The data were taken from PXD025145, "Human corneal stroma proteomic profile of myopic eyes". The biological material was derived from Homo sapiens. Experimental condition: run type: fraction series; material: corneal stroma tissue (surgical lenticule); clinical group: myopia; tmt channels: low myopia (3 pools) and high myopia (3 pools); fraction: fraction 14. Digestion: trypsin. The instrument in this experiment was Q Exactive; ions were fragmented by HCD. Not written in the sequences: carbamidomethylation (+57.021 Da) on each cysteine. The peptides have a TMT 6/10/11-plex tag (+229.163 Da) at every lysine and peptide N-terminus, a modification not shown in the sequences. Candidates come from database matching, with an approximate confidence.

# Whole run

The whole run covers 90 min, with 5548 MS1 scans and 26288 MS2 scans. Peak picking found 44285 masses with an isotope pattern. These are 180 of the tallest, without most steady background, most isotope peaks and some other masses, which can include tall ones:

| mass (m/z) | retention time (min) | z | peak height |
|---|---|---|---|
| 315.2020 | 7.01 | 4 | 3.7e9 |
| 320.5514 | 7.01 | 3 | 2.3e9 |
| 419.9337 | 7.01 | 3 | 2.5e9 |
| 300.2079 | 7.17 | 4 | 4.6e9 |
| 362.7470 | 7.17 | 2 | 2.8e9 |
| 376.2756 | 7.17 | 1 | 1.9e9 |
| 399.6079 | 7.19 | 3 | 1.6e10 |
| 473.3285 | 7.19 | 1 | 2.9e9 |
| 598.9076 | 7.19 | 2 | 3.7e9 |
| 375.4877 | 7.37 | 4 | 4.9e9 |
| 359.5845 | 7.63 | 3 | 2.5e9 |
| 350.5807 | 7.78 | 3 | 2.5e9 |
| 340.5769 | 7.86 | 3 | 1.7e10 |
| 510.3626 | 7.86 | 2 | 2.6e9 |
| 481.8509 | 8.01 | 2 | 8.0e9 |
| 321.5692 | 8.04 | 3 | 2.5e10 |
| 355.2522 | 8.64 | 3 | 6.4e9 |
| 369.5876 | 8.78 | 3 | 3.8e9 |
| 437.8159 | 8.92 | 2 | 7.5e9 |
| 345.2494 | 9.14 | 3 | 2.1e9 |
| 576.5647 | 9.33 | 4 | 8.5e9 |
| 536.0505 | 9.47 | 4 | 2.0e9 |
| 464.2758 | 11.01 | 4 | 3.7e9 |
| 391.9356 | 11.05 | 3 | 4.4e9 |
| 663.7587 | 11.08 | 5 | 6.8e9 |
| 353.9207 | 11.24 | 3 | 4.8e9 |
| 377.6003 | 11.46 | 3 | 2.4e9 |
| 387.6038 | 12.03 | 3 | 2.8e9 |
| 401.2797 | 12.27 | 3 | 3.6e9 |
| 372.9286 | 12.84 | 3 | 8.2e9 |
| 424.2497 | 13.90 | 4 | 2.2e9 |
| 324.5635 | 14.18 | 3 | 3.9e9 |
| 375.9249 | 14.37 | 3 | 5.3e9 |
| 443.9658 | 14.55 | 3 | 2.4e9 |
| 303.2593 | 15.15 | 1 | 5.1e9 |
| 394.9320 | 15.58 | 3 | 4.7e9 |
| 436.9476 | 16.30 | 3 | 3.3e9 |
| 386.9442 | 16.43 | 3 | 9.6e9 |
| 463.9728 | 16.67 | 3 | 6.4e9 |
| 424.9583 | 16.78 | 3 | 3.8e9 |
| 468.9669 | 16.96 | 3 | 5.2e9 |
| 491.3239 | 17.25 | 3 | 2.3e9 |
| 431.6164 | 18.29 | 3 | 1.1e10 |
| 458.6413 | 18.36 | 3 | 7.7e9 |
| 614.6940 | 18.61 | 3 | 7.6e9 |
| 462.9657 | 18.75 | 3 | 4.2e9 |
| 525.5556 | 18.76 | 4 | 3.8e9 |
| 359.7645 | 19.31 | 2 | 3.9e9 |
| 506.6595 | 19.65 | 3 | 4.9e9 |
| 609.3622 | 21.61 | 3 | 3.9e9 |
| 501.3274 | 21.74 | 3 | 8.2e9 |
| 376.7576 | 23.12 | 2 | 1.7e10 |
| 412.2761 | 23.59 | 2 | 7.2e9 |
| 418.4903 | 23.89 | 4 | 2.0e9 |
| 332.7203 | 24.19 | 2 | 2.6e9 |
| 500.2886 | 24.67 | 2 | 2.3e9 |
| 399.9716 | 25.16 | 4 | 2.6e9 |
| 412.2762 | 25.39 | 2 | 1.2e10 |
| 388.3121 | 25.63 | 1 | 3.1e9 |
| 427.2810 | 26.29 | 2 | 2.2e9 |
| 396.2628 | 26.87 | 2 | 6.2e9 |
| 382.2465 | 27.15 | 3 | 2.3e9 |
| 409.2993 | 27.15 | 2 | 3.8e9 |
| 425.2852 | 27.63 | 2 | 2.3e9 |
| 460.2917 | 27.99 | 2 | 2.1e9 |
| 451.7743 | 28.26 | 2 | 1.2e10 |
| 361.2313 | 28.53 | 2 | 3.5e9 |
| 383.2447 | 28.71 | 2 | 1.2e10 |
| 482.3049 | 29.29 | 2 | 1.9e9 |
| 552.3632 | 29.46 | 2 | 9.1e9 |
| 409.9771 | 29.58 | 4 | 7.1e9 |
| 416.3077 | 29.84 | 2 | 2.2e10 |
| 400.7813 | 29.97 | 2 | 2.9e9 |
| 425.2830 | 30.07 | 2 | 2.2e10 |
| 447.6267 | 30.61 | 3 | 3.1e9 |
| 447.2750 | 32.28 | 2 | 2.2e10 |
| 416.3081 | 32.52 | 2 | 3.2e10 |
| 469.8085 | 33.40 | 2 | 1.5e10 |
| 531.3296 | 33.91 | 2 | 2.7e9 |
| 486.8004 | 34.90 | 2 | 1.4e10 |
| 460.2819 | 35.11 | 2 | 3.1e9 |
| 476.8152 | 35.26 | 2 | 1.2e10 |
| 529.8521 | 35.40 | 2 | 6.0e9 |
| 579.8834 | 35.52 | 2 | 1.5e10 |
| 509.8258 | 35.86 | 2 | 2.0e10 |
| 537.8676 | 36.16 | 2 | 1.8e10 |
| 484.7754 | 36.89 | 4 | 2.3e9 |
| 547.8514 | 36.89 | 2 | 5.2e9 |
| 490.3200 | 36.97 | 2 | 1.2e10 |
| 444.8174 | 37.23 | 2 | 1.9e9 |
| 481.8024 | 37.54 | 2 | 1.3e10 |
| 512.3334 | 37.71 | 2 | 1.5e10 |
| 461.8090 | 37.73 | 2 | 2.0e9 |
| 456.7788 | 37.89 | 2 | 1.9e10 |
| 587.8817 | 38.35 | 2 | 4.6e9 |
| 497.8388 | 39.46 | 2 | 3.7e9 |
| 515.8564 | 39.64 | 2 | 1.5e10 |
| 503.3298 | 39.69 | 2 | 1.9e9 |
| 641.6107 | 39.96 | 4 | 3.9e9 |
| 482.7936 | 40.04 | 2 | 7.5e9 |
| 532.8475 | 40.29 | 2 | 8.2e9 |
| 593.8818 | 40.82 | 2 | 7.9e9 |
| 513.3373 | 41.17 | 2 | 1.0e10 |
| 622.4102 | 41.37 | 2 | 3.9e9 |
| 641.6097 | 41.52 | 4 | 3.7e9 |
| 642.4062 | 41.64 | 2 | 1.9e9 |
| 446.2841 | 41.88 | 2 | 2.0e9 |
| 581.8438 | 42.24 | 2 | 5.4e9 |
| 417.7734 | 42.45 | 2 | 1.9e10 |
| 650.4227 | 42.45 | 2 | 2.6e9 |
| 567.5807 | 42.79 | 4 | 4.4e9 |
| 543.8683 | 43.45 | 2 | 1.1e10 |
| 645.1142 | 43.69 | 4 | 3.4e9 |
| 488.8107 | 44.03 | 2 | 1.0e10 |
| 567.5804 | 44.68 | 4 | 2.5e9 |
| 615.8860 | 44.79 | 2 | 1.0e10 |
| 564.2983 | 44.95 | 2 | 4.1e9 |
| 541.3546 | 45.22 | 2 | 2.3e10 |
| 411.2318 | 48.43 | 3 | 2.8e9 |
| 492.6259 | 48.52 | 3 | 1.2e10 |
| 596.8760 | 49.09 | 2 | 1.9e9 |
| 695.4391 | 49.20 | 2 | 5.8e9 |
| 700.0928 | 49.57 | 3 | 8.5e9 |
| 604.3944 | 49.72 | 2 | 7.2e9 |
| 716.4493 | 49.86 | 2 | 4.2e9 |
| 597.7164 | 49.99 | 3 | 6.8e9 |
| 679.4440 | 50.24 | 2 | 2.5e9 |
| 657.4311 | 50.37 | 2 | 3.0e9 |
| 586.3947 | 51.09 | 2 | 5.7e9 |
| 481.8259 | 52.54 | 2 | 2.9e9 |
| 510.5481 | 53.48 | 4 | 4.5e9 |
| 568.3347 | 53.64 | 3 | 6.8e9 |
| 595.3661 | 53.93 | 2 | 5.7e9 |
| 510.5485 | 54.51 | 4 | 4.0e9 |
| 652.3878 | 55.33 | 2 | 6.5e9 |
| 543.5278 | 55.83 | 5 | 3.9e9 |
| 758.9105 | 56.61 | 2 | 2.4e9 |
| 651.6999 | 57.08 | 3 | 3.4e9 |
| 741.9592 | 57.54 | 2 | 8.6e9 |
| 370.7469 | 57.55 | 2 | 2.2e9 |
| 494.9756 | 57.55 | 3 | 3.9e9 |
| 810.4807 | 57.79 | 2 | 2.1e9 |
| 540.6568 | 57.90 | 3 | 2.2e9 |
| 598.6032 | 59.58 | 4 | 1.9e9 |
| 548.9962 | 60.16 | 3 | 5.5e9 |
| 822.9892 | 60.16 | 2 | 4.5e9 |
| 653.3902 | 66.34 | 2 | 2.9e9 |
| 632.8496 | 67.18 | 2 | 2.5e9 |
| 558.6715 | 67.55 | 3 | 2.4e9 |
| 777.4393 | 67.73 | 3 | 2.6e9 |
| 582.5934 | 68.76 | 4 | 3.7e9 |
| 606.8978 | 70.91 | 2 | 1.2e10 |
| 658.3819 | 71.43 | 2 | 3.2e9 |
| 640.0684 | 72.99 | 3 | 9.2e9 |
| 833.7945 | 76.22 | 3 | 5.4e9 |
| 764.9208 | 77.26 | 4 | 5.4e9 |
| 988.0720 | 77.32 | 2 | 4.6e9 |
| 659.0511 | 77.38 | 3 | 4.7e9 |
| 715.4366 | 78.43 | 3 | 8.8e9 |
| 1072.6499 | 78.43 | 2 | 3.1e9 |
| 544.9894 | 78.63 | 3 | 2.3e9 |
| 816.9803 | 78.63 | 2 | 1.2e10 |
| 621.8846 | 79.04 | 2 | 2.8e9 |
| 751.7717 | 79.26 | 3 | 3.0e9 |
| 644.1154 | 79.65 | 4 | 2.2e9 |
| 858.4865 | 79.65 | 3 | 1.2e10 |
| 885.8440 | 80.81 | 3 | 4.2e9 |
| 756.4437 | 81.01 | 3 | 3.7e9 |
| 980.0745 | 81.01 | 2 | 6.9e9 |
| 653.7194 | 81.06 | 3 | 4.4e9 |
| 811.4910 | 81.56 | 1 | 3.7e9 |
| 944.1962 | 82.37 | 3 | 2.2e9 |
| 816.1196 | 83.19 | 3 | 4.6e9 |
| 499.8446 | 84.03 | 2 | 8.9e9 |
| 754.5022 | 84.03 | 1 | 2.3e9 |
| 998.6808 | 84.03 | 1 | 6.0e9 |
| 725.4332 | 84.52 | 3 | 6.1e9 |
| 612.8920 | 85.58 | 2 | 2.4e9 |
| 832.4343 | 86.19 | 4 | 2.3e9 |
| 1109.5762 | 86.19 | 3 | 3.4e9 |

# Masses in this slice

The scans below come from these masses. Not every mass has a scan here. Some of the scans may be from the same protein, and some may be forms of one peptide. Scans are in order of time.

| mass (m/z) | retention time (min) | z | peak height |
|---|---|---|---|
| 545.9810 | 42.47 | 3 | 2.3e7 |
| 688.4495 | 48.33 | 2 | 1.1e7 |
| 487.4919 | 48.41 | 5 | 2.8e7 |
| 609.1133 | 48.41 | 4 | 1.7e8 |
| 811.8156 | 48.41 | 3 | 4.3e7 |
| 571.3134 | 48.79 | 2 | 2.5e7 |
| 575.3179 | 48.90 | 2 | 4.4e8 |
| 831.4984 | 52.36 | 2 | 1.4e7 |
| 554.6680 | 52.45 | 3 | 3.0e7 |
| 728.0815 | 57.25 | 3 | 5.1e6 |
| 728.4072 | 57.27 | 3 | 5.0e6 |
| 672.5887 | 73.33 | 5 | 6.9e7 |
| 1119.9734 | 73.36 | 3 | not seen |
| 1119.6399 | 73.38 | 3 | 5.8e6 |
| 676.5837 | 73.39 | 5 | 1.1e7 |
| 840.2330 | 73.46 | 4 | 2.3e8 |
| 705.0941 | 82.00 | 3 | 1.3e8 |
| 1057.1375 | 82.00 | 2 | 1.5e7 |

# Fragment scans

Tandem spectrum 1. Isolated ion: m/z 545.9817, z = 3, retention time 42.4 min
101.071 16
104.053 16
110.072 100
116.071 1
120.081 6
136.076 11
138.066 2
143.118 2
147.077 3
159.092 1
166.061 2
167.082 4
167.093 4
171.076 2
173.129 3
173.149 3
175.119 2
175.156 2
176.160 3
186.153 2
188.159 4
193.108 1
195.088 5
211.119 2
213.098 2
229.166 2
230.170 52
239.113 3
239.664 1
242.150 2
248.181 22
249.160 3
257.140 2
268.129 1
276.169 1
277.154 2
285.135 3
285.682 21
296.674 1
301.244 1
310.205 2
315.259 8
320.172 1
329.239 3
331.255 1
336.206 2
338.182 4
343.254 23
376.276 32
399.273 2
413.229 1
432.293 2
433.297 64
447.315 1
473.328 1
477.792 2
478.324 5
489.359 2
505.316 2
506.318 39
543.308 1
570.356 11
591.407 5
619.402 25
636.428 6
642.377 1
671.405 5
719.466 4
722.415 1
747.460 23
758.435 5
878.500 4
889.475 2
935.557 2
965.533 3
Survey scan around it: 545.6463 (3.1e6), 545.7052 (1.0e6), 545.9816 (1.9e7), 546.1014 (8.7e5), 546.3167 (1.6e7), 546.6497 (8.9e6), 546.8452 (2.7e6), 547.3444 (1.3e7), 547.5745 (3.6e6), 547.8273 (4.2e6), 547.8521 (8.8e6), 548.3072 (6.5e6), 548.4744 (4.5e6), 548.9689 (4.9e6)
Fragment annotation: 376.28 y1 +K, 433.30 y2 +G, 570.36 y3 +H, 285.68 y3++, 671.41 y4 +T, 336.21 y4++, 758.44 y5 +S, 889.48 y6 +M, 343.25 b1 +L, 506.32 b2 +Y, 619.40 b3 +L, 747.46 b4 +Q, 878.50 b5 +M, 965.53 b6 +S, 315.26 a1, 478.32 a2, 591.41 a3, 719.47 a4, 167.09 internal-HG-CO, 195.09 internal-HG, 211.12 internal-TH-CO, 239.11 internal-TH, 242.15 internal-LQ, 249.16 internal-YL-CO, 277.15 internal-YL, 101.07 imm(Q), 104.05 imm(M), 110.07 imm(H), 136.08 imm(Y), 230.17 cleaved tag
Putative peptide: LYLQMSTHGK
Assignment confidence: 0.99

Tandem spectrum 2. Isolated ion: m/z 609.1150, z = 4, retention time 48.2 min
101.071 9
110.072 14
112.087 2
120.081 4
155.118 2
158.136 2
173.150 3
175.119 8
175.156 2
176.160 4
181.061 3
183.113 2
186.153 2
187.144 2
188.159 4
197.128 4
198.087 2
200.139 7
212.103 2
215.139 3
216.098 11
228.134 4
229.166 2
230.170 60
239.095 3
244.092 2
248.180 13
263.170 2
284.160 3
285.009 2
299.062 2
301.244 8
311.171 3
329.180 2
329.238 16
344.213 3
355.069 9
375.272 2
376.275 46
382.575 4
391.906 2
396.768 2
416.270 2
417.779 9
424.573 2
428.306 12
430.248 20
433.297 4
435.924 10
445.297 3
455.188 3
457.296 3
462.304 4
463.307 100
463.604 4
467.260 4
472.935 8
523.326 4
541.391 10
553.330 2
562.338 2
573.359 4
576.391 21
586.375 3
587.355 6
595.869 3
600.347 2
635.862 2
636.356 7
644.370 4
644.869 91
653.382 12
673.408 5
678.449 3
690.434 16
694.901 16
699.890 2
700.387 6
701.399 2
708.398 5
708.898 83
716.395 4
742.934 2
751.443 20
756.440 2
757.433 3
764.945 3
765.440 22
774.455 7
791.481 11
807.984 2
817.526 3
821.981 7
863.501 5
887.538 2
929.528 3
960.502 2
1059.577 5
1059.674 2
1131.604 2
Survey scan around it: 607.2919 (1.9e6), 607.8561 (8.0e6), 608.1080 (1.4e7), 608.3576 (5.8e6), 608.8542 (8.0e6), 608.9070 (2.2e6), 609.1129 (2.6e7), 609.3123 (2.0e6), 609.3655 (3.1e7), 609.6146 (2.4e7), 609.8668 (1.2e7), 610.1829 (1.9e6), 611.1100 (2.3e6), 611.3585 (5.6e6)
Fragment annotation: 376.28 y1 +K, 463.31 y2 +S, 576.39 y3 +L, 690.43 y4 +N, 791.48 y5 +T, 573.36 y8++ +QIL, 694.90 y10++ +QD, 329.24 b1 +V, 428.31 b2 +V, 541.39 b3 +L, 678.45 b4 +H, 417.78 b5++ +R, 523.33 b7++ +PN, 587.36 b8++ +Q, 391.91 b8+++, 644.87 b9++ +D, 430.25 b9+++, 708.90 b10++ +Q, 472.94 b10+++, 765.44 b11++ +I, 821.98 b12++ +L, 929.53 b14++ +TN, 445.30 y2-H2O, 673.41 y4-NH3, 774.46 y5-NH3, 887.54 y6-NH3, 817.53 b5-NH3, 457.30 b6-H2O++, 635.86 b9-H2O++, 636.36 b9-NH3++, 699.89 b10-H2O++, 700.39 b10-NH3++, 756.44 b11-H2O++, 863.50 b13-H2O++, 301.24 a1, 187.14 internal-LT-CO, 197.13 internal-LT-H2O, 198.09 internal-TN-H2O, 200.14 internal-NL-CO, 212.10 internal-PN, 215.14 internal-LT, 216.10 internal-TN, 228.13 internal-NL, 244.09 internal-QD, 311.17 internal-LTN-H2O, 329.18 internal-LTN, 455.19 internal-PNQD, 101.07 imm(Q), 110.07 imm(H), 112.09 imm(R-NH3), 230.17 cleaved tag
Putative peptide: VVLHRPNQDQILTNLSK
Assignment confidence: 0.99

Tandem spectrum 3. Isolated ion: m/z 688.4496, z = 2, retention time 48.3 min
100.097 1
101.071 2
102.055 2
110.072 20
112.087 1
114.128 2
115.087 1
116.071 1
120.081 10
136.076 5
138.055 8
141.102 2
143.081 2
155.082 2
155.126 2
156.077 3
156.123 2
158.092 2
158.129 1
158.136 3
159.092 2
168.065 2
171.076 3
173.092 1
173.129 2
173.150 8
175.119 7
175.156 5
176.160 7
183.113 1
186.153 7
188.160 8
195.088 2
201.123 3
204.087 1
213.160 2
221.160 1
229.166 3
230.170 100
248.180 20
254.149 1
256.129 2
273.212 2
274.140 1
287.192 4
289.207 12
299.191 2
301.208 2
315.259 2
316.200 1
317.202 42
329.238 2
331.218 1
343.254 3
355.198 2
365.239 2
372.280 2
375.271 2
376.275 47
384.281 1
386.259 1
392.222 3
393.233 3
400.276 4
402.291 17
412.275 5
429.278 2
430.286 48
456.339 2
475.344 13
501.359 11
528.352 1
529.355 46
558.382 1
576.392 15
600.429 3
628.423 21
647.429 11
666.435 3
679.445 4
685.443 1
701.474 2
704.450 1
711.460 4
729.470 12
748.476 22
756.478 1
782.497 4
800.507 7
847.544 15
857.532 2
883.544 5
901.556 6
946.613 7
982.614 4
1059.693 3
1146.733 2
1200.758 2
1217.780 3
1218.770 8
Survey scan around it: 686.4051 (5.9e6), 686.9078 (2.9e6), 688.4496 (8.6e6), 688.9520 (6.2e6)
Fragment annotation: 376.28 y1 +K, 475.34 y2 +V, 576.39 y3 +T, 647.43 y4 +A, 748.48 y5 +T, 847.54 y6 +V, 946.61 y7 +V, 1059.69 y8 +L, 317.20 b1 +S, 430.29 b2 +L, 529.36 b3 +V, 628.42 b4 +V, 729.47 b5 +T, 800.51 b6 +A, 901.56 b7 +T, 558.38 y3-H2O, 412.28 b2-H2O, 711.46 b5-H2O, 782.50 b6-H2O, 883.54 b7-H2O, 982.61 b8-H2O, 289.21 a1, 402.29 a2, 501.36 a3, 600.43 a4, 701.47 a5, 679.45 precursor-H2O++, 155.08 internal-TA-H2O, 173.09 internal-TA, 173.13 internal-VT-CO, 183.11 internal-VT-H2O, 201.12 internal-VT, 213.16 internal-LV, 256.13 internal-TAT-H2O, 274.14 internal-TAT, 230.17 cleaved tag
Putative peptide: SLVVTATVK
Assignment confidence: 0.99

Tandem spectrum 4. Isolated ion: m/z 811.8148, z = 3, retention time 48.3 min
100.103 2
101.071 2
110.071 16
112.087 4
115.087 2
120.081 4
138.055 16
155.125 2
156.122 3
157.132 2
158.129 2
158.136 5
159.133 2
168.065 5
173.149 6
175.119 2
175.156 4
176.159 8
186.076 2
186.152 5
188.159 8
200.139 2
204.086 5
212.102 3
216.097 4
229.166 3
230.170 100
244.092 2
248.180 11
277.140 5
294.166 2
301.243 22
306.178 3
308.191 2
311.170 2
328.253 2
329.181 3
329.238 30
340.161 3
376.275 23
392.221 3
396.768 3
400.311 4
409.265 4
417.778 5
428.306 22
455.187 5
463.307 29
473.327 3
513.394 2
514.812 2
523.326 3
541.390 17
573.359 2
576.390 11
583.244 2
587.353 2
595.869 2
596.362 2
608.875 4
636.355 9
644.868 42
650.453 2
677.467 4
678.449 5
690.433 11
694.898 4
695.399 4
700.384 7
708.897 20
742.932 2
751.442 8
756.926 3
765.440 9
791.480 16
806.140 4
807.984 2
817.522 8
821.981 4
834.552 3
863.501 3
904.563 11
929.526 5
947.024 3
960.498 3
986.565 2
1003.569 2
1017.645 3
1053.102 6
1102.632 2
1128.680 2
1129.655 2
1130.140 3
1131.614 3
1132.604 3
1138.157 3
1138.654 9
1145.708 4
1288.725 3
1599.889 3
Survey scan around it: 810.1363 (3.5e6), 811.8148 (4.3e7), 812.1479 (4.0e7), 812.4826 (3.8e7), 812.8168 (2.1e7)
Same neutral mass as scan 2, in a different charge state and at about the same time. The peaks in common include that scan's b14++, y1, y2, y3, y4, y5, y8++ and y10++.
Fragment annotation: 376.28 y1 +K, 463.31 y2 +S, 576.39 y3 +L, 690.43 y4 +N, 791.48 y5 +T, 904.56 y6 +L, 1017.65 y7 +I, 1145.71 y8 +Q, 573.36 y8++, 694.90 y10++ +QD, 1599.89 y12 +PN, 947.02 y14++ +HR, 1003.57 y15++ +L, 1053.10 y16++ +V, 329.24 b1 +V, 428.31 b2 +V, 541.39 b3 +L, 678.45 b4 +H, 834.55 b5 +R, 417.78 b5++, 523.33 b7++ +PN, 587.35 b8++ +Q, 1288.73 b9 +D, 644.87 b9++, 708.90 b10++ +Q, 765.44 b11++ +I, 821.98 b12++ +L, 929.53 b14++ +TN, 1128.68 y8-NH3, 817.52 b5-NH3, 409.27 b5-NH3++, 514.81 b7-NH3++, 636.36 b9-NH3++, 700.38 b10-NH3++, 756.93 b11-NH3++, 863.50 b13-H2O++, 301.24 a1, 400.31 a2, 513.39 a3, 650.45 a4, 806.14 precursor-NH3+++, 212.10 internal-PN, 216.10 internal-TN, 244.09 internal-QD, 294.17 internal-HR, 311.17 internal-LTN-H2O, 329.18 internal-LTN, 340.16 internal-PNQ, 455.19 internal-PNQD, 583.24 internal-PNQDQ, 101.07 imm(Q), 110.07 imm(H), 112.09 imm(R-NH3), 230.17 cleaved tag, 695.40 y10++ isotope
Putative peptide: VVLHRPNQDQILTNLSK
Assignment confidence: 0.99

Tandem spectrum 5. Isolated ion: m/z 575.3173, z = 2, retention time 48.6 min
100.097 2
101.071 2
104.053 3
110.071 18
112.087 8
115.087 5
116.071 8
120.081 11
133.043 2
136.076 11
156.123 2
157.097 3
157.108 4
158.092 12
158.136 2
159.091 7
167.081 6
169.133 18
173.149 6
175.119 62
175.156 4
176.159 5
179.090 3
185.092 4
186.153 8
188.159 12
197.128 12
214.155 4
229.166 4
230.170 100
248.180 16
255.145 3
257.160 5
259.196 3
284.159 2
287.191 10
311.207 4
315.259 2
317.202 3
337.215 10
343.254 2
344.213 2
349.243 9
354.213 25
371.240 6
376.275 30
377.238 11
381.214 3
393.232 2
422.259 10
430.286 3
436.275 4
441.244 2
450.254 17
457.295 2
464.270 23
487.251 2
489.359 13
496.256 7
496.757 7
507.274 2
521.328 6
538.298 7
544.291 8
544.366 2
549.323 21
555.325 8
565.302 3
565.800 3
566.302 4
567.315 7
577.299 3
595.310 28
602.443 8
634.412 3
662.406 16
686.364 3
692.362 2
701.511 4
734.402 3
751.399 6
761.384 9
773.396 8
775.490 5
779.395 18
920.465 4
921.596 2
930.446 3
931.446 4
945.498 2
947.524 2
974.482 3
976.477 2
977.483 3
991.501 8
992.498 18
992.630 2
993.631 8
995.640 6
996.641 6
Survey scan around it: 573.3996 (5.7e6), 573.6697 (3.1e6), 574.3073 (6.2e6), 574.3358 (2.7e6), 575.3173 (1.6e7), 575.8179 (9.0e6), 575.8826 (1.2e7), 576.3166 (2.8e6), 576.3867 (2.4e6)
Fragment annotation: 175.12 y1 +R, 371.24 y3 +PV, 555.33 y5 +PS, 686.36 y6 +M, 773.40 y7 +S, 377.24 b1 +F, 464.27 b2 +S, 595.31 b3 +M, 692.36 b4 +P, 779.40 b5 +S, 157.11 y1-H2O, 158.09 y1-NH3, 257.16 y2-NH3, 354.21 y3-NH3, 441.24 y4-NH3, 538.30 y5-NH3, 577.30 b3-H2O, 761.38 b5-H2O, 349.24 a1, 436.28 a2, 567.32 a3, 751.40 a5, 284.16 internal-SPV, 381.21 internal-PSPV, 104.05 imm(M), 112.09 imm(R-NH3), 120.08 imm(F), 230.17 cleaved tag
Putative peptide: FSMPSPVR
Assignment confidence: 0.99

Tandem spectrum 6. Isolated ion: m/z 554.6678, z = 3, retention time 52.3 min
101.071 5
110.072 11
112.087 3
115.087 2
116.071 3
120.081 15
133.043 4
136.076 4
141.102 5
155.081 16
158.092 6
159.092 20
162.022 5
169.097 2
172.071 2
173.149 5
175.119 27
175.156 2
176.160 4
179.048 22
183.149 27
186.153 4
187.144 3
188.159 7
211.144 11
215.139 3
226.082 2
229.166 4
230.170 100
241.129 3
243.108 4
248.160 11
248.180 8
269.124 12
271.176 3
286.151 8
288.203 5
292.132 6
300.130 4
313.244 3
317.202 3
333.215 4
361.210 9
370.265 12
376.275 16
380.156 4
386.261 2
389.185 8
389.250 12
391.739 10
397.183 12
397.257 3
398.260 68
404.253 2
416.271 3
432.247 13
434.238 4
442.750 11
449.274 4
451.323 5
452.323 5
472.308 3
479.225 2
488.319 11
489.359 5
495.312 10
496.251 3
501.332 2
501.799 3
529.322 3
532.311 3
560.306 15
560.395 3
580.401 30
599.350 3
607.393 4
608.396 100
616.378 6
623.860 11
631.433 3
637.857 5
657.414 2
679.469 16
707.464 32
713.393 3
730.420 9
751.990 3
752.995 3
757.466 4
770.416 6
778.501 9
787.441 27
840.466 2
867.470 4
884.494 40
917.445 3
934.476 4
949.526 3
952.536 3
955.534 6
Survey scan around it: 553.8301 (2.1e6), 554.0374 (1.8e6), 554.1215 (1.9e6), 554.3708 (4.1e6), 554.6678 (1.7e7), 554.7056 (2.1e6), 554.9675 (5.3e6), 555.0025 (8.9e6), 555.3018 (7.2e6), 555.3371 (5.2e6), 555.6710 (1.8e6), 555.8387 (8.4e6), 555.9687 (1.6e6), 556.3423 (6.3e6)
Fragment annotation: 175.12 y1 +R, 288.20 y2 +L, 389.25 y3 +T, 488.32 y4 +V, 616.38 y5 +Q, 730.42 y6 +N, 787.44 y7 +G, 884.49 y8 +P, 442.75 y8++, 955.53 y9 +A, 398.26 b2 +PA, 495.31 b3 +P, 608.40 b4 +L, 707.46 b5 +V, 778.50 b6 +A, 158.09 y1-NH3, 271.18 y2-NH3, 599.35 y5-NH3, 713.39 y6-NH3, 770.42 y7-NH3, 867.47 y8-NH3, 434.24 y8-NH3++, 370.27 a2, 580.40 a4, 679.47 a5, 141.10 internal-AP-CO, 155.08 internal-PG, 169.10 internal-AP, 172.07 internal-GN, 183.15 internal-PL-CO, 187.14 internal-TL-CO, 211.14 internal-PL, 215.14 internal-TL, 243.11 internal-NQ, 269.12 internal-PGN, 300.13 internal-GNQ, 397.18 internal-PGNQ, 496.25 internal-PGNQV, 101.07 imm(Q), 112.09 imm(R-NH3), 230.17 cleaved tag
Putative peptide: PAPLVAPGNQVTLR
Assignment confidence: 0.99

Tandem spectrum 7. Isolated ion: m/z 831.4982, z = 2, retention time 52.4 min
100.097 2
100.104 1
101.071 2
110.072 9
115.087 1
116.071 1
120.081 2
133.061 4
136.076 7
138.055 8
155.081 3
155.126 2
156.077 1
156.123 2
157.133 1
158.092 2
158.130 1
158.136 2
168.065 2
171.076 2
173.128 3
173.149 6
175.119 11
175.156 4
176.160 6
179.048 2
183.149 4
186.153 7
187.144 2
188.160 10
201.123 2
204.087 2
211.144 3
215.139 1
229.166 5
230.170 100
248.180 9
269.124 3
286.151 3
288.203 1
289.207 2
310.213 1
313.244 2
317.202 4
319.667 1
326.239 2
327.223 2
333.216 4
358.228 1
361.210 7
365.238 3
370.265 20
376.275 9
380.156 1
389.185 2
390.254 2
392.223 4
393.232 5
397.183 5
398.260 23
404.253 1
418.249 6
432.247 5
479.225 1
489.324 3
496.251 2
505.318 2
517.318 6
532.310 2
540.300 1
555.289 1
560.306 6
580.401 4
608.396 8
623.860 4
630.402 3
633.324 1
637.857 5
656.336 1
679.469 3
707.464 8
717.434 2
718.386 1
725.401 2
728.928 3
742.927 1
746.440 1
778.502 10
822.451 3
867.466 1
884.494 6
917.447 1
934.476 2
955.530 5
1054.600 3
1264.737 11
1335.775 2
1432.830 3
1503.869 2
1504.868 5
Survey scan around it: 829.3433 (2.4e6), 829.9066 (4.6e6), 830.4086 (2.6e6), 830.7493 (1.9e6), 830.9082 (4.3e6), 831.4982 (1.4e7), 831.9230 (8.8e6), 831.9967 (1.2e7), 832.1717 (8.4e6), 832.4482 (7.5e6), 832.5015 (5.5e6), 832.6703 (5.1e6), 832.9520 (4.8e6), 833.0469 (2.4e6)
Same neutral mass as scan 6, in a different charge state and at about the same time. The peaks in common include that scan's b2, b4, b5, b6, y1, y2, y8 and y9.
Fragment annotation: 175.12 y1 +R, 288.20 y2 +L, 884.49 y8, 955.53 y9 +A, 1054.60 y10 +V, 1264.74 y12 +PL, 1335.78 y13 +A, 327.22 b1 +P, 398.26 b2 +A, 608.40 b4 +PL, 707.46 b5 +V, 778.50 b6 +A, 158.09 y1-NH3, 867.47 y8-NH3, 370.27 a2, 580.40 a4, 679.47 a5, 269.12 internal-PGN, 310.21 internal-PLV, 397.18 internal-PGNQ, 496.25 internal-PGNQV, 101.07 imm(Q), 230.17 cleaved tag
Putative peptide: PAPLVAPGNQVTLR
Assignment confidence: 0.99

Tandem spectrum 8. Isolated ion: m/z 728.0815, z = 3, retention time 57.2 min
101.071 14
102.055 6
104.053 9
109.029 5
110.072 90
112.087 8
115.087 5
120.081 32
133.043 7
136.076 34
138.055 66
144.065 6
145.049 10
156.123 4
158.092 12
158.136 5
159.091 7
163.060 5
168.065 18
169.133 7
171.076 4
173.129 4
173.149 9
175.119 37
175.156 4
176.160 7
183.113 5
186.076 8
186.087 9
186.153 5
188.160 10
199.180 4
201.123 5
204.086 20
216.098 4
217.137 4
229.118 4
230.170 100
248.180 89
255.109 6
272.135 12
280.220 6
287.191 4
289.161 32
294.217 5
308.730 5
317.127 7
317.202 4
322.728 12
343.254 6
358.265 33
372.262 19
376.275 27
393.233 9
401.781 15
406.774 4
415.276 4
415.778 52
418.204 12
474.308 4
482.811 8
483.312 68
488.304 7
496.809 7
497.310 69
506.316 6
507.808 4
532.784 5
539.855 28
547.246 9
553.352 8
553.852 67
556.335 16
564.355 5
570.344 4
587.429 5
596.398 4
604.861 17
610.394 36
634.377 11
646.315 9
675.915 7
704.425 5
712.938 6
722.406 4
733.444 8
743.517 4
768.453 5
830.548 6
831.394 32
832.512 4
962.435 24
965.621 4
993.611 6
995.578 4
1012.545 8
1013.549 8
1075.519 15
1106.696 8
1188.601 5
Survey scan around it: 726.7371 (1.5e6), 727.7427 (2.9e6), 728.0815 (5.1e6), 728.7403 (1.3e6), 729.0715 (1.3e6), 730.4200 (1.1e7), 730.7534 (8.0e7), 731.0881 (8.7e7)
Fragment annotation: 175.12 y1 +R, 289.16 y2 +N, 418.20 y3 +E, 547.25 y4 +E, 646.32 y5 +V, 831.39 y7 +GQ, 962.44 y8 +M, 1075.52 y9 +L, 1188.60 y10 +L, 587.43 b1 +K, 294.22 b1++, 322.73 b2++ +G, 743.52 b3 +V, 372.26 b3++, 830.55 b4 +S, 415.78 b4++, 993.61 b5 +Y, 497.31 b5++, 1106.70 b6 +L, 553.85 b6++, 610.39 b7++ +L, 675.92 b8++ +M, 704.43 b9++ +G, 768.45 b10++ +Q, 158.09 y1-NH3, 272.14 y2-NH3, 406.77 b4-H2O++, 488.30 b5-H2O++, 965.62 a5, 317.13 internal-MGQ, 101.07 imm(Q), 102.06 imm(E), 104.05 imm(M), 112.09 imm(R-NH3), 136.08 imm(Y), 230.17 cleaved tag
Putative peptide: KGVSYLLMGQVEENR at M+1
Assignment confidence: 0.90

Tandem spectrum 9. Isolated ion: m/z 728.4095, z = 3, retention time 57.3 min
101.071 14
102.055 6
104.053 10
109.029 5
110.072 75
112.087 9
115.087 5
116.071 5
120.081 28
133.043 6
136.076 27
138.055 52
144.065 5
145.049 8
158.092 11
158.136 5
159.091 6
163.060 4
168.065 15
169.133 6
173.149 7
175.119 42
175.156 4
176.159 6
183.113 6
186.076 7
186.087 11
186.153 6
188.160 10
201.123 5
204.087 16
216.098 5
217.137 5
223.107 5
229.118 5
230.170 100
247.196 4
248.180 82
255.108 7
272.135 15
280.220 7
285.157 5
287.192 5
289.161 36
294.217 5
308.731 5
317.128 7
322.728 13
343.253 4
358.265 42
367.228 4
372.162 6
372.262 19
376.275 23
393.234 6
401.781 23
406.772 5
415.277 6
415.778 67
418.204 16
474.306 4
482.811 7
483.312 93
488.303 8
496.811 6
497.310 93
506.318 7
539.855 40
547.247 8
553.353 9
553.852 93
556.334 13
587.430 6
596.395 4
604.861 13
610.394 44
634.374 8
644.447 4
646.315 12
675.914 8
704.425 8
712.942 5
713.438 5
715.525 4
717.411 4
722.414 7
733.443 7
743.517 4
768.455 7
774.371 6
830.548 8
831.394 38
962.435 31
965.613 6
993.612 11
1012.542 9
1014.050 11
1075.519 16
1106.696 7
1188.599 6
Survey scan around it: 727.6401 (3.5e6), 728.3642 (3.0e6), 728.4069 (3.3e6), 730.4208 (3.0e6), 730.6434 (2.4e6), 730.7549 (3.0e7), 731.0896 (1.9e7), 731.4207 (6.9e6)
Fragment annotation: 175.12 y1 +R, 289.16 y2 +N, 418.20 y3 +E, 547.25 y4 +E, 646.32 y5 +V, 774.37 y6 +Q, 831.39 y7 +G, 962.44 y8 +M, 1075.52 y9 +L, 1188.60 y10 +L, 587.43 b1 +K, 294.22 b1++, 644.45 b2 +G, 322.73 b2++, 743.52 b3 +V, 372.26 b3++, 830.55 b4 +S, 415.78 b4++, 993.61 b5 +Y, 497.31 b5++, 1106.70 b6 +L, 553.85 b6++, 610.39 b7++ +L, 675.91 b8++ +M, 704.43 b9++ +G, 768.46 b10++ +Q, 158.09 y1-NH3, 272.14 y2-NH3, 406.77 b4-H2O++, 488.30 b5-H2O++, 715.53 a3, 965.61 a5, 186.09 internal-GQ, 201.12 internal-VE-CO, 229.12 internal-VE, 285.16 internal-GQV, 317.13 internal-MGQ, 101.07 imm(Q), 102.06 imm(E), 104.05 imm(M), 112.09 imm(R-NH3), 136.08 imm(Y), 230.17 cleaved tag
Putative peptide: KGVSYLLMGQVEENR at M+2
Assignment confidence: 0.99

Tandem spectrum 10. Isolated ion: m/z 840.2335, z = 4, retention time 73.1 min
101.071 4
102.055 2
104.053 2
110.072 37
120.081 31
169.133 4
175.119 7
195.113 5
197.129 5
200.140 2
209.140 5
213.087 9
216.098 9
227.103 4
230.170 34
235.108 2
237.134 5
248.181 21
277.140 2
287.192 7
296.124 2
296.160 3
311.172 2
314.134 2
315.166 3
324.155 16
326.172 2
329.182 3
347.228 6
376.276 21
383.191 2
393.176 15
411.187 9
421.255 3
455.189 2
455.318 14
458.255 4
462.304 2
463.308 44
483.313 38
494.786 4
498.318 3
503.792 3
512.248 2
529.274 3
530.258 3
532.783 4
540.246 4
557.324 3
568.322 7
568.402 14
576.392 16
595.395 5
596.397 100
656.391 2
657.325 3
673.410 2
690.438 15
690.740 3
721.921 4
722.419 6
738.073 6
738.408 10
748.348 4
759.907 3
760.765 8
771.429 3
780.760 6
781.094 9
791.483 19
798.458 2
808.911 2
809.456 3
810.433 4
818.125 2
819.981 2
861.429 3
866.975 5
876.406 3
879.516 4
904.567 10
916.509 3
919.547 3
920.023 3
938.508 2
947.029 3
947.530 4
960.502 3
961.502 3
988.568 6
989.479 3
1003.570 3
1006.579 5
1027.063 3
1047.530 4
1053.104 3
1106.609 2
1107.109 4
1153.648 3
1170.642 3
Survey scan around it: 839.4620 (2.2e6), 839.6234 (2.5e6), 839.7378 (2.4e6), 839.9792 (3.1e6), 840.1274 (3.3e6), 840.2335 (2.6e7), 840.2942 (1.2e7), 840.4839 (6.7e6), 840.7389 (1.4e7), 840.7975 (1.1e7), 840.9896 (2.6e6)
Fragment annotation: 376.28 y1 +K, 463.31 y2 +S, 576.39 y3 +L, 690.44 y4 +N, 791.48 y5 +T, 904.57 y6 +L, 947.03 y14++, 1003.57 y15++ +L, 1053.10 y16++ +V, 287.19 b1 +G, 483.31 b3 +PV, 596.40 b4 +L, 919.55 b7 +PPE, 1006.58 b8 +S, 1153.65 b9 +F, 879.52 b14++, 1106.61 b18++, 738.07 b18+++, 1170.64 b19++ +Q, 780.76 b19+++, 673.41 y4-NH3, 938.51 y14-NH3++, 988.57 b8-H2O, 455.32 a3, 568.40 a4, 169.13 internal-PV-CO, 195.11 internal-PP, 197.13 internal-PV, 216.10 internal-TN, 227.10 internal-PE, 235.11 internal-SF, 296.12 internal-PES-H2O, 311.17 internal-LTN-H2O, 314.13 internal-PES, 315.17 internal-NLS, 324.16 internal-PPE, 329.18 internal-LTN, 411.19 internal-PPES, 455.19 internal-PNQD, 657.33 internal-PPESFV, 101.07 imm(Q), 102.06 imm(E), 110.07 imm(H), 120.08 imm(F), 230.17 cleaved tag, 738.41 b18+++ isotope, 781.09 b19+++ isotope, 947.53 y14++ isotope, 1107.11 b18++ isotope
Putative peptide: GPVLPPESFVVLHRPNQDQILTNLSK at M+1
Assignment confidence: 0.99

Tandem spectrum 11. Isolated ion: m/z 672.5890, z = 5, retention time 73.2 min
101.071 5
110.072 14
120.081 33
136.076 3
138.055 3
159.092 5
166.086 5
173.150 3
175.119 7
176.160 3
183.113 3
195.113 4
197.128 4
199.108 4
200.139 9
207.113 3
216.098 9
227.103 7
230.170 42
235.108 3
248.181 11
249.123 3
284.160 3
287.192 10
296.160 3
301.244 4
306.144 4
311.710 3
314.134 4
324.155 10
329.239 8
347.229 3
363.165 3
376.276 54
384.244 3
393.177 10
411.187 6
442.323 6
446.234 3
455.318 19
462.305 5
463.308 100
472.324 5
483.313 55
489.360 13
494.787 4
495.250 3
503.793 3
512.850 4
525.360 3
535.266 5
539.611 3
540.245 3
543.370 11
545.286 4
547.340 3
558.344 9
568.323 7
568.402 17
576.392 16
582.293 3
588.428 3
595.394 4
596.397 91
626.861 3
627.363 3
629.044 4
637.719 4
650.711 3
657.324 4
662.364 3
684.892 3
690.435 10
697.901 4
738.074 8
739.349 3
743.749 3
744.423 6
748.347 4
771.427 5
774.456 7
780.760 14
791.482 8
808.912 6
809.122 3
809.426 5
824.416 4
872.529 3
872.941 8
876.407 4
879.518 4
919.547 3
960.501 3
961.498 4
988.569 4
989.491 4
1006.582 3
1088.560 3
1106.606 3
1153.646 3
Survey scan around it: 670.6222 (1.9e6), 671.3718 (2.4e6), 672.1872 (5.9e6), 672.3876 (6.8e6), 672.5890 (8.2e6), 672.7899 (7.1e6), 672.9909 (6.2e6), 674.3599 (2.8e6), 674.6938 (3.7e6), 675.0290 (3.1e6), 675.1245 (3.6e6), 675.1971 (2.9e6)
Fragment annotation: 376.28 y1 +K, 463.31 y2 +S, 576.39 y3 +L, 690.44 y4 +N, 791.48 y5 +T, 287.19 b1 +G, 384.24 b2 +P, 483.31 b3 +V, 596.40 b4 +L, 919.55 b7 +PPE, 1006.58 b8 +S, 1153.65 b9 +F, 879.52 b14++, 1106.61 b18++, 738.07 b18+++, 780.76 b19+++ +Q, 774.46 y5-NH3, 988.57 b8-H2O, 455.32 a3, 568.40 a4, 195.11 internal-PP, 197.13 internal-PV, 199.11 internal-PE-CO, 207.11 internal-SF-CO, 216.10 internal-TN, 227.10 internal-PE, 235.11 internal-SF, 306.14 internal-PPE-H2O, 314.13 internal-PES, 324.16 internal-PPE, 411.19 internal-PPES, 657.32 internal-PPESFV, 101.07 imm(Q), 110.07 imm(H), 120.08 imm(F), 230.17 cleaved tag
Putative peptide: GPVLPPESFVVLHRPNQDQILTNLSK at M+2
Assignment confidence: 0.98

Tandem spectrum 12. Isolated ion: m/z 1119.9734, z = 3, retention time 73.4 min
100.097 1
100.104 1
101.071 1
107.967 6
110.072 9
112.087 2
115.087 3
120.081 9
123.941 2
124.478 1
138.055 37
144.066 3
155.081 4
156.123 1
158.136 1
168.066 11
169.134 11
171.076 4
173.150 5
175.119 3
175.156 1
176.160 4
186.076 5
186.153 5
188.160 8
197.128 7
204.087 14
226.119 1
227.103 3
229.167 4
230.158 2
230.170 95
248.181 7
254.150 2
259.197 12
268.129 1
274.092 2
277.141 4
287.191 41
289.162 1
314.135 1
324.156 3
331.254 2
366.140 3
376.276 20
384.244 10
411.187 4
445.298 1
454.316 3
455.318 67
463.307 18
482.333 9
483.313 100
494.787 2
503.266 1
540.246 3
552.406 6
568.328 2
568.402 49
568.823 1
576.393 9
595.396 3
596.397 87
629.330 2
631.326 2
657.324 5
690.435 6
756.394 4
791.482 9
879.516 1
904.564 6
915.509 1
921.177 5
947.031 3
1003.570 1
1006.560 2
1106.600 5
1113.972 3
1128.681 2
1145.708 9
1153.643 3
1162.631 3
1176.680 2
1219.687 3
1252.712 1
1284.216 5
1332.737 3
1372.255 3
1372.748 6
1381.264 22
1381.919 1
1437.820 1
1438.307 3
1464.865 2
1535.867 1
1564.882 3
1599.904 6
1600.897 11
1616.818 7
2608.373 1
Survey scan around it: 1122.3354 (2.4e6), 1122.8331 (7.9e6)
Fragment annotation: 376.28 y1 +K, 463.31 y2 +S, 576.39 y3 +L, 690.44 y4 +N, 791.48 y5 +T, 904.56 y6 +L, 1145.71 y8 +QI, 947.03 y14++, 1003.57 y15++ +L, 1219.69 y19++, 1284.22 y20++ +E, 1332.74 y21++ +P, 1381.26 y22++ +P, 1535.87 y25++ +PVL, 287.19 b1 +G, 384.24 b2 +P, 483.31 b3 +V, 596.40 b4 +L, 1153.64 b9, 1252.71 b10 +V, 1464.87 b12 +VL, 879.52 b14++ +HR, 1106.60 b18++, 445.30 y2-H2O, 1128.68 y8-NH3, 1372.26 y22-H2O++, 1372.75 y22-NH3++, 259.20 a1, 455.32 a3, 568.40 a4, 1113.97 precursor-NH3+++, 169.13 internal-PV-CO, 197.13 internal-PV, 227.10 internal-PE, 314.14 internal-PES, 324.16 internal-PPE, 411.19 internal-PPES, 657.32 internal-PPESFV, 101.07 imm(Q), 110.07 imm(H), 112.09 imm(R-NH3), 120.08 imm(F), 230.17 cleaved tag
Putative peptide: GPVLPPESFVVLHRPNQDQILTNLSK at M+1
Assignment confidence: 0.99

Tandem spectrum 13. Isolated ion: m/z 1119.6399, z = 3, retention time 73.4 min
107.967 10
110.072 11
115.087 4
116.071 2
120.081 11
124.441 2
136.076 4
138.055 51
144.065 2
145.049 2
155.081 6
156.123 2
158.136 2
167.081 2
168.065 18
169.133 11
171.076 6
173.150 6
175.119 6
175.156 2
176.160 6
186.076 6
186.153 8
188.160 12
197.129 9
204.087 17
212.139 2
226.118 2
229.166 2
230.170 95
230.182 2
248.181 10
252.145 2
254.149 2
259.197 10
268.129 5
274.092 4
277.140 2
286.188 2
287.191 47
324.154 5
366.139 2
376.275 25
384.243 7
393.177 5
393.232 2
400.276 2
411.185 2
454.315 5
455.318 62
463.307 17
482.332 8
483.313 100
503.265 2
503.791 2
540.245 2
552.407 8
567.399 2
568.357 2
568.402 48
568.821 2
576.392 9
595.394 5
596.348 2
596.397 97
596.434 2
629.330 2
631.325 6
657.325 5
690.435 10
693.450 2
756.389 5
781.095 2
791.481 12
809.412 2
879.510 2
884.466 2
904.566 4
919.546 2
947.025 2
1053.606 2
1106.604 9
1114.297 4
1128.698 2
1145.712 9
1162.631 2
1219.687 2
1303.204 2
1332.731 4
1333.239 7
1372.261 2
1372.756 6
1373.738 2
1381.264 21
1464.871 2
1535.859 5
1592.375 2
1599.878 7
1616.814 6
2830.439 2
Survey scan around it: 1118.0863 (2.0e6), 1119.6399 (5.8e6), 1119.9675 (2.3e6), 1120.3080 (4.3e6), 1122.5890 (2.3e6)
Compared with scan 2, the neutral mass is about 923.47 Da heavier. The peaks in common include that scan's y1, y2, y3, y4 and y5. Moved by the same mass, divided by the ion's charge: that scan's b3 to 1464.87 (b12 here), b5++ to 879.51 (b14++ here), b9++ to 1106.60 (b18++ here).
Fragment annotation: 376.28 y1 +K, 463.31 y2 +S, 576.39 y3 +L, 690.44 y4 +N, 791.48 y5 +T, 904.57 y6 +L, 1145.71 y8 +QI, 1599.88 y12, 947.03 y14++ +HR, 1219.69 y19++, 1332.73 y21++ +PE, 1381.26 y22++ +P, 1535.86 y25++ +PVL, 287.19 b1 +G, 384.24 b2 +P, 483.31 b3 +V, 596.40 b4 +L, 693.45 b5 +P, 919.55 b7 +PE, 1464.87 b12, 879.51 b14++ +HR, 1106.60 b18++, 1372.26 y22-H2O++, 1372.76 y22-NH3++, 259.20 a1, 455.32 a3, 568.40 a4, 169.13 internal-PV-CO, 197.13 internal-PV, 324.15 internal-PPE, 411.19 internal-PPES, 657.33 internal-PPESFV, 110.07 imm(H), 120.08 imm(F), 230.17 cleaved tag, 1333.24 y21++ isotope
Putative peptide: GPVLPPESFVVLHRPNQDQILTNLSK
Assignment confidence: 0.99

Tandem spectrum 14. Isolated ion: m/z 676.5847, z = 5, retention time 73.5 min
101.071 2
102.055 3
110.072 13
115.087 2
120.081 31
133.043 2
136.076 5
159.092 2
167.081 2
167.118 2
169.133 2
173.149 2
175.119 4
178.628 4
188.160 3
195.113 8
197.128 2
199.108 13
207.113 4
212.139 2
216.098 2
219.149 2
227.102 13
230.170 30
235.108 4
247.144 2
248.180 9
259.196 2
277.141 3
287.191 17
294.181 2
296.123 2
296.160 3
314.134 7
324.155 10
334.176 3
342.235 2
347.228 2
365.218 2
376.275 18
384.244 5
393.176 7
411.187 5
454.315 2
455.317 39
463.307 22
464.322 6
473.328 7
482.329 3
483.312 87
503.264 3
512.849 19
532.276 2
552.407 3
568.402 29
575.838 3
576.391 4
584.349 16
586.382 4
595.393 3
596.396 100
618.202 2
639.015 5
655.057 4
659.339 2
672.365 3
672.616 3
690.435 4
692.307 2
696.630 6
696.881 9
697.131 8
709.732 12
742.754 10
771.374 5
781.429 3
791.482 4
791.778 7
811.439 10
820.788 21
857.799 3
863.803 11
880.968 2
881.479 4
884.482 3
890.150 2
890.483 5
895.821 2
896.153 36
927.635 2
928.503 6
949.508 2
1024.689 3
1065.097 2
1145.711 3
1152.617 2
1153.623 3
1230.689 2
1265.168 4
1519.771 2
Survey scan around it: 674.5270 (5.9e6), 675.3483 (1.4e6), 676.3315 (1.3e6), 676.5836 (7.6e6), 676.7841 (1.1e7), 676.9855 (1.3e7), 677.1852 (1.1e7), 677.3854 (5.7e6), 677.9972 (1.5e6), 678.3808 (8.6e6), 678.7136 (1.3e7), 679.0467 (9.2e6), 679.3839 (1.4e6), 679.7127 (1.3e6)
Relative to scan 13, the neutral mass is about 21.99 Da heavier. Recurring here: that scan's b3, b4, y1, y2, y3, y4, y5 and y8. Moved by the same mass, divided by the ion's charge: that scan's y19++ to 1230.69.
Fragment annotation: 376.28 y1 +K, 463.31 y2 +S, 576.39 y3 +L, 690.44 y4 +N, 791.48 y5 +T, 1145.71 y8 +QIL, 811.44 y12++, 639.02 y14+++ +HR, 709.73 y16+++ +VL, 742.75 y17+++ +V, 791.78 y18+++ +F, 1230.69 y19++ +S, 820.79 y19+++, 863.80 y20+++ +E, 896.15 y21+++ +P, 928.50 y22+++ +P, 287.19 b1 +G, 384.24 b2 +P, 483.31 b3 +V, 596.40 b4 +L, 696.88 y10-H2O++, 880.97 y13-NH3++, 949.51 y14-NH3++, 259.20 a1, 455.32 a3, 568.40 a4, 167.12 internal-PP-CO, 169.13 internal-PV-CO, 195.11 internal-PP, 197.13 internal-PV, 199.11 internal-PE-CO, 207.11 internal-SF-CO, 216.10 internal-TN, 219.15 internal-FV-CO, 227.10 internal-PE, 235.11 internal-SF, 247.14 internal-FV, 296.12 internal-PES-H2O, 314.13 internal-PES, 324.16 internal-PPE, 334.18 internal-SFV, 411.19 internal-PPES, 659.34 internal-PESFVV, 101.07 imm(Q), 102.06 imm(E), 110.07 imm(H), 120.08 imm(F), 230.17 cleaved tag
Putative peptide: GPVLPPESFVVLHRPNQDQILTNLSK, carrying a sodium ion in place of a proton (+21.982 Da) at an undetermined site
Assignment confidence: 0.90

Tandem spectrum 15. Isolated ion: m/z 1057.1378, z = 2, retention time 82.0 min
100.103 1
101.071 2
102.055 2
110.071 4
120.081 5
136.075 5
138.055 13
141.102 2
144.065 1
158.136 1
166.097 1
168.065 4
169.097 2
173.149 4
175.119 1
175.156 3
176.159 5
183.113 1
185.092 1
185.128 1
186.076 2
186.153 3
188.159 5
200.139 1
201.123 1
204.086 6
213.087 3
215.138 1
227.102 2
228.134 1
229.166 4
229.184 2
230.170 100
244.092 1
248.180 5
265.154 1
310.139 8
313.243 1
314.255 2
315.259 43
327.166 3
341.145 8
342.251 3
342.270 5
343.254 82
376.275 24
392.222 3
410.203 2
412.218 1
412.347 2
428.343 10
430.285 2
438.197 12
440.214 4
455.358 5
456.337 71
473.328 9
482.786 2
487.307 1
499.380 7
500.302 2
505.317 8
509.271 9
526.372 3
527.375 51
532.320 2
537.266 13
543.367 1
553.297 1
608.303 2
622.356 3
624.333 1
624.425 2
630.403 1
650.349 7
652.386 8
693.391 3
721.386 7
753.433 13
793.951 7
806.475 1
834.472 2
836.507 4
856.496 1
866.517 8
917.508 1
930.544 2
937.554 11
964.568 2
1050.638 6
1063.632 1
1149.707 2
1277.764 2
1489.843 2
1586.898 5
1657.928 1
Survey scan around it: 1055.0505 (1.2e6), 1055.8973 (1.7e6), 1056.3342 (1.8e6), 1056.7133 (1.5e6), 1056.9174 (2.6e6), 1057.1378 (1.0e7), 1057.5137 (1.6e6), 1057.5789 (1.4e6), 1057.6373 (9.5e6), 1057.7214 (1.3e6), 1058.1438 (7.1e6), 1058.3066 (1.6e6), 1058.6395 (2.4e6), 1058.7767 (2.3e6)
Fragment annotation: 376.28 y1 +K, 505.32 y2 +E, 652.39 y3 +F, 753.43 y4 +T, 866.52 y5 +L, 937.55 y6 +A, 1050.64 y7 +I, 1149.71 y8 +V, 1277.76 y9 +Q, 1489.84 y11 +PD, 1586.90 y12 +P, 793.95 y12++, 1657.93 y13 +A, 343.25 b1 +I, 456.34 b2 +I, 527.38 b3 +A, 624.43 b4 +P, 836.51 b6 +PD, 964.57 b7 +Q, 1063.63 b8 +V, 487.31 y2-H2O, 315.26 a1, 428.34 a2, 499.38 a3, 141.10 internal-AP-CO, 169.10 internal-AP, 185.09 internal-PD-CO, 185.13 internal-IA, 200.14 internal-QV-CO, 213.09 internal-PD, 215.14 internal-LT, 228.13 internal-QV, 244.09 internal-DQ, 310.14 internal-PPD, 341.15 internal-PDQ, 438.20 internal-PPDQ, 440.21 internal-PDQV, 537.27 internal-PPDQV, 553.30 internal-PDQVI, 624.33 internal-PDQVIA, 650.35 internal-PPDQVI, 101.07 imm(Q), 102.06 imm(E), 120.08 imm(F), 230.17 cleaved tag
Putative peptide: IIAPPDQVIALTFEK
Assignment confidence: 0.99

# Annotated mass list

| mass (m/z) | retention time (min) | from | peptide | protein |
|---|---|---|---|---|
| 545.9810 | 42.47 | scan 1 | LYLQMSTHGK | CRTAC1 |
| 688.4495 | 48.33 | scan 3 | SLVVTATVK | PCOLCE |
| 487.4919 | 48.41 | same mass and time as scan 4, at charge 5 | VVLHRPNQDQILTNLSK | PCOLCE |
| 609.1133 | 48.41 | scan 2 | VVLHRPNQDQILTNLSK | PCOLCE |
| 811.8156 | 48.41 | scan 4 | VVLHRPNQDQILTNLSK | PCOLCE |
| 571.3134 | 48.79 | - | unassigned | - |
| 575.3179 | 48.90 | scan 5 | FSMPSPVR | CRTAC1 |
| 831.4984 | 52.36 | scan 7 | PAPLVAPGNQVTLR | PCOLCE |
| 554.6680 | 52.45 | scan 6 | PAPLVAPGNQVTLR | PCOLCE |
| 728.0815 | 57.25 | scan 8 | KGVSYLLMGQVEENR at M+1 | PCOLCE |
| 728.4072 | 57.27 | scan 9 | KGVSYLLMGQVEENR at M+2 | PCOLCE |
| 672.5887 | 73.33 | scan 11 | GPVLPPESFVVLHRPNQDQILTNLSK at M+2 | PCOLCE |
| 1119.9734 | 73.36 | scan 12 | GPVLPPESFVVLHRPNQDQILTNLSK at M+1 | PCOLCE |
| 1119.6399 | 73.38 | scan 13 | GPVLPPESFVVLHRPNQDQILTNLSK | PCOLCE |
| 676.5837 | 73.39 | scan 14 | GPVLPPESFVVLHRPNQDQILTNLSK and a sodium ion in place of a proton (+21.982 Da), position not fixed by the fragments | PCOLCE |
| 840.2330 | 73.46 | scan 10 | GPVLPPESFVVLHRPNQDQILTNLSK at M+1 | PCOLCE |
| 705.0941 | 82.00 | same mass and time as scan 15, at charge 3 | IIAPPDQVIALTFEK | PCOLCE |
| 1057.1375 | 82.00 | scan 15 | IIAPPDQVIALTFEK | PCOLCE |

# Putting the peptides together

- Scans 1 and 5: 2 peptides of Cartilage acidic protein 1 (CRTAC1, Q9NQ79). These scans cover residues 319-328 and 339-346 of its 661 residues.
- Scans 2, 3, 4, 6, 7, 8, 9, 10, 11, 12, 13, 14 and 15: 6 peptides of Procollagen C-endopeptidase enhancer 1 (PCOLCE, Q15113). These scans cover residues 117-130, 190-204, 336-344 and 394-434 of its 449 residues.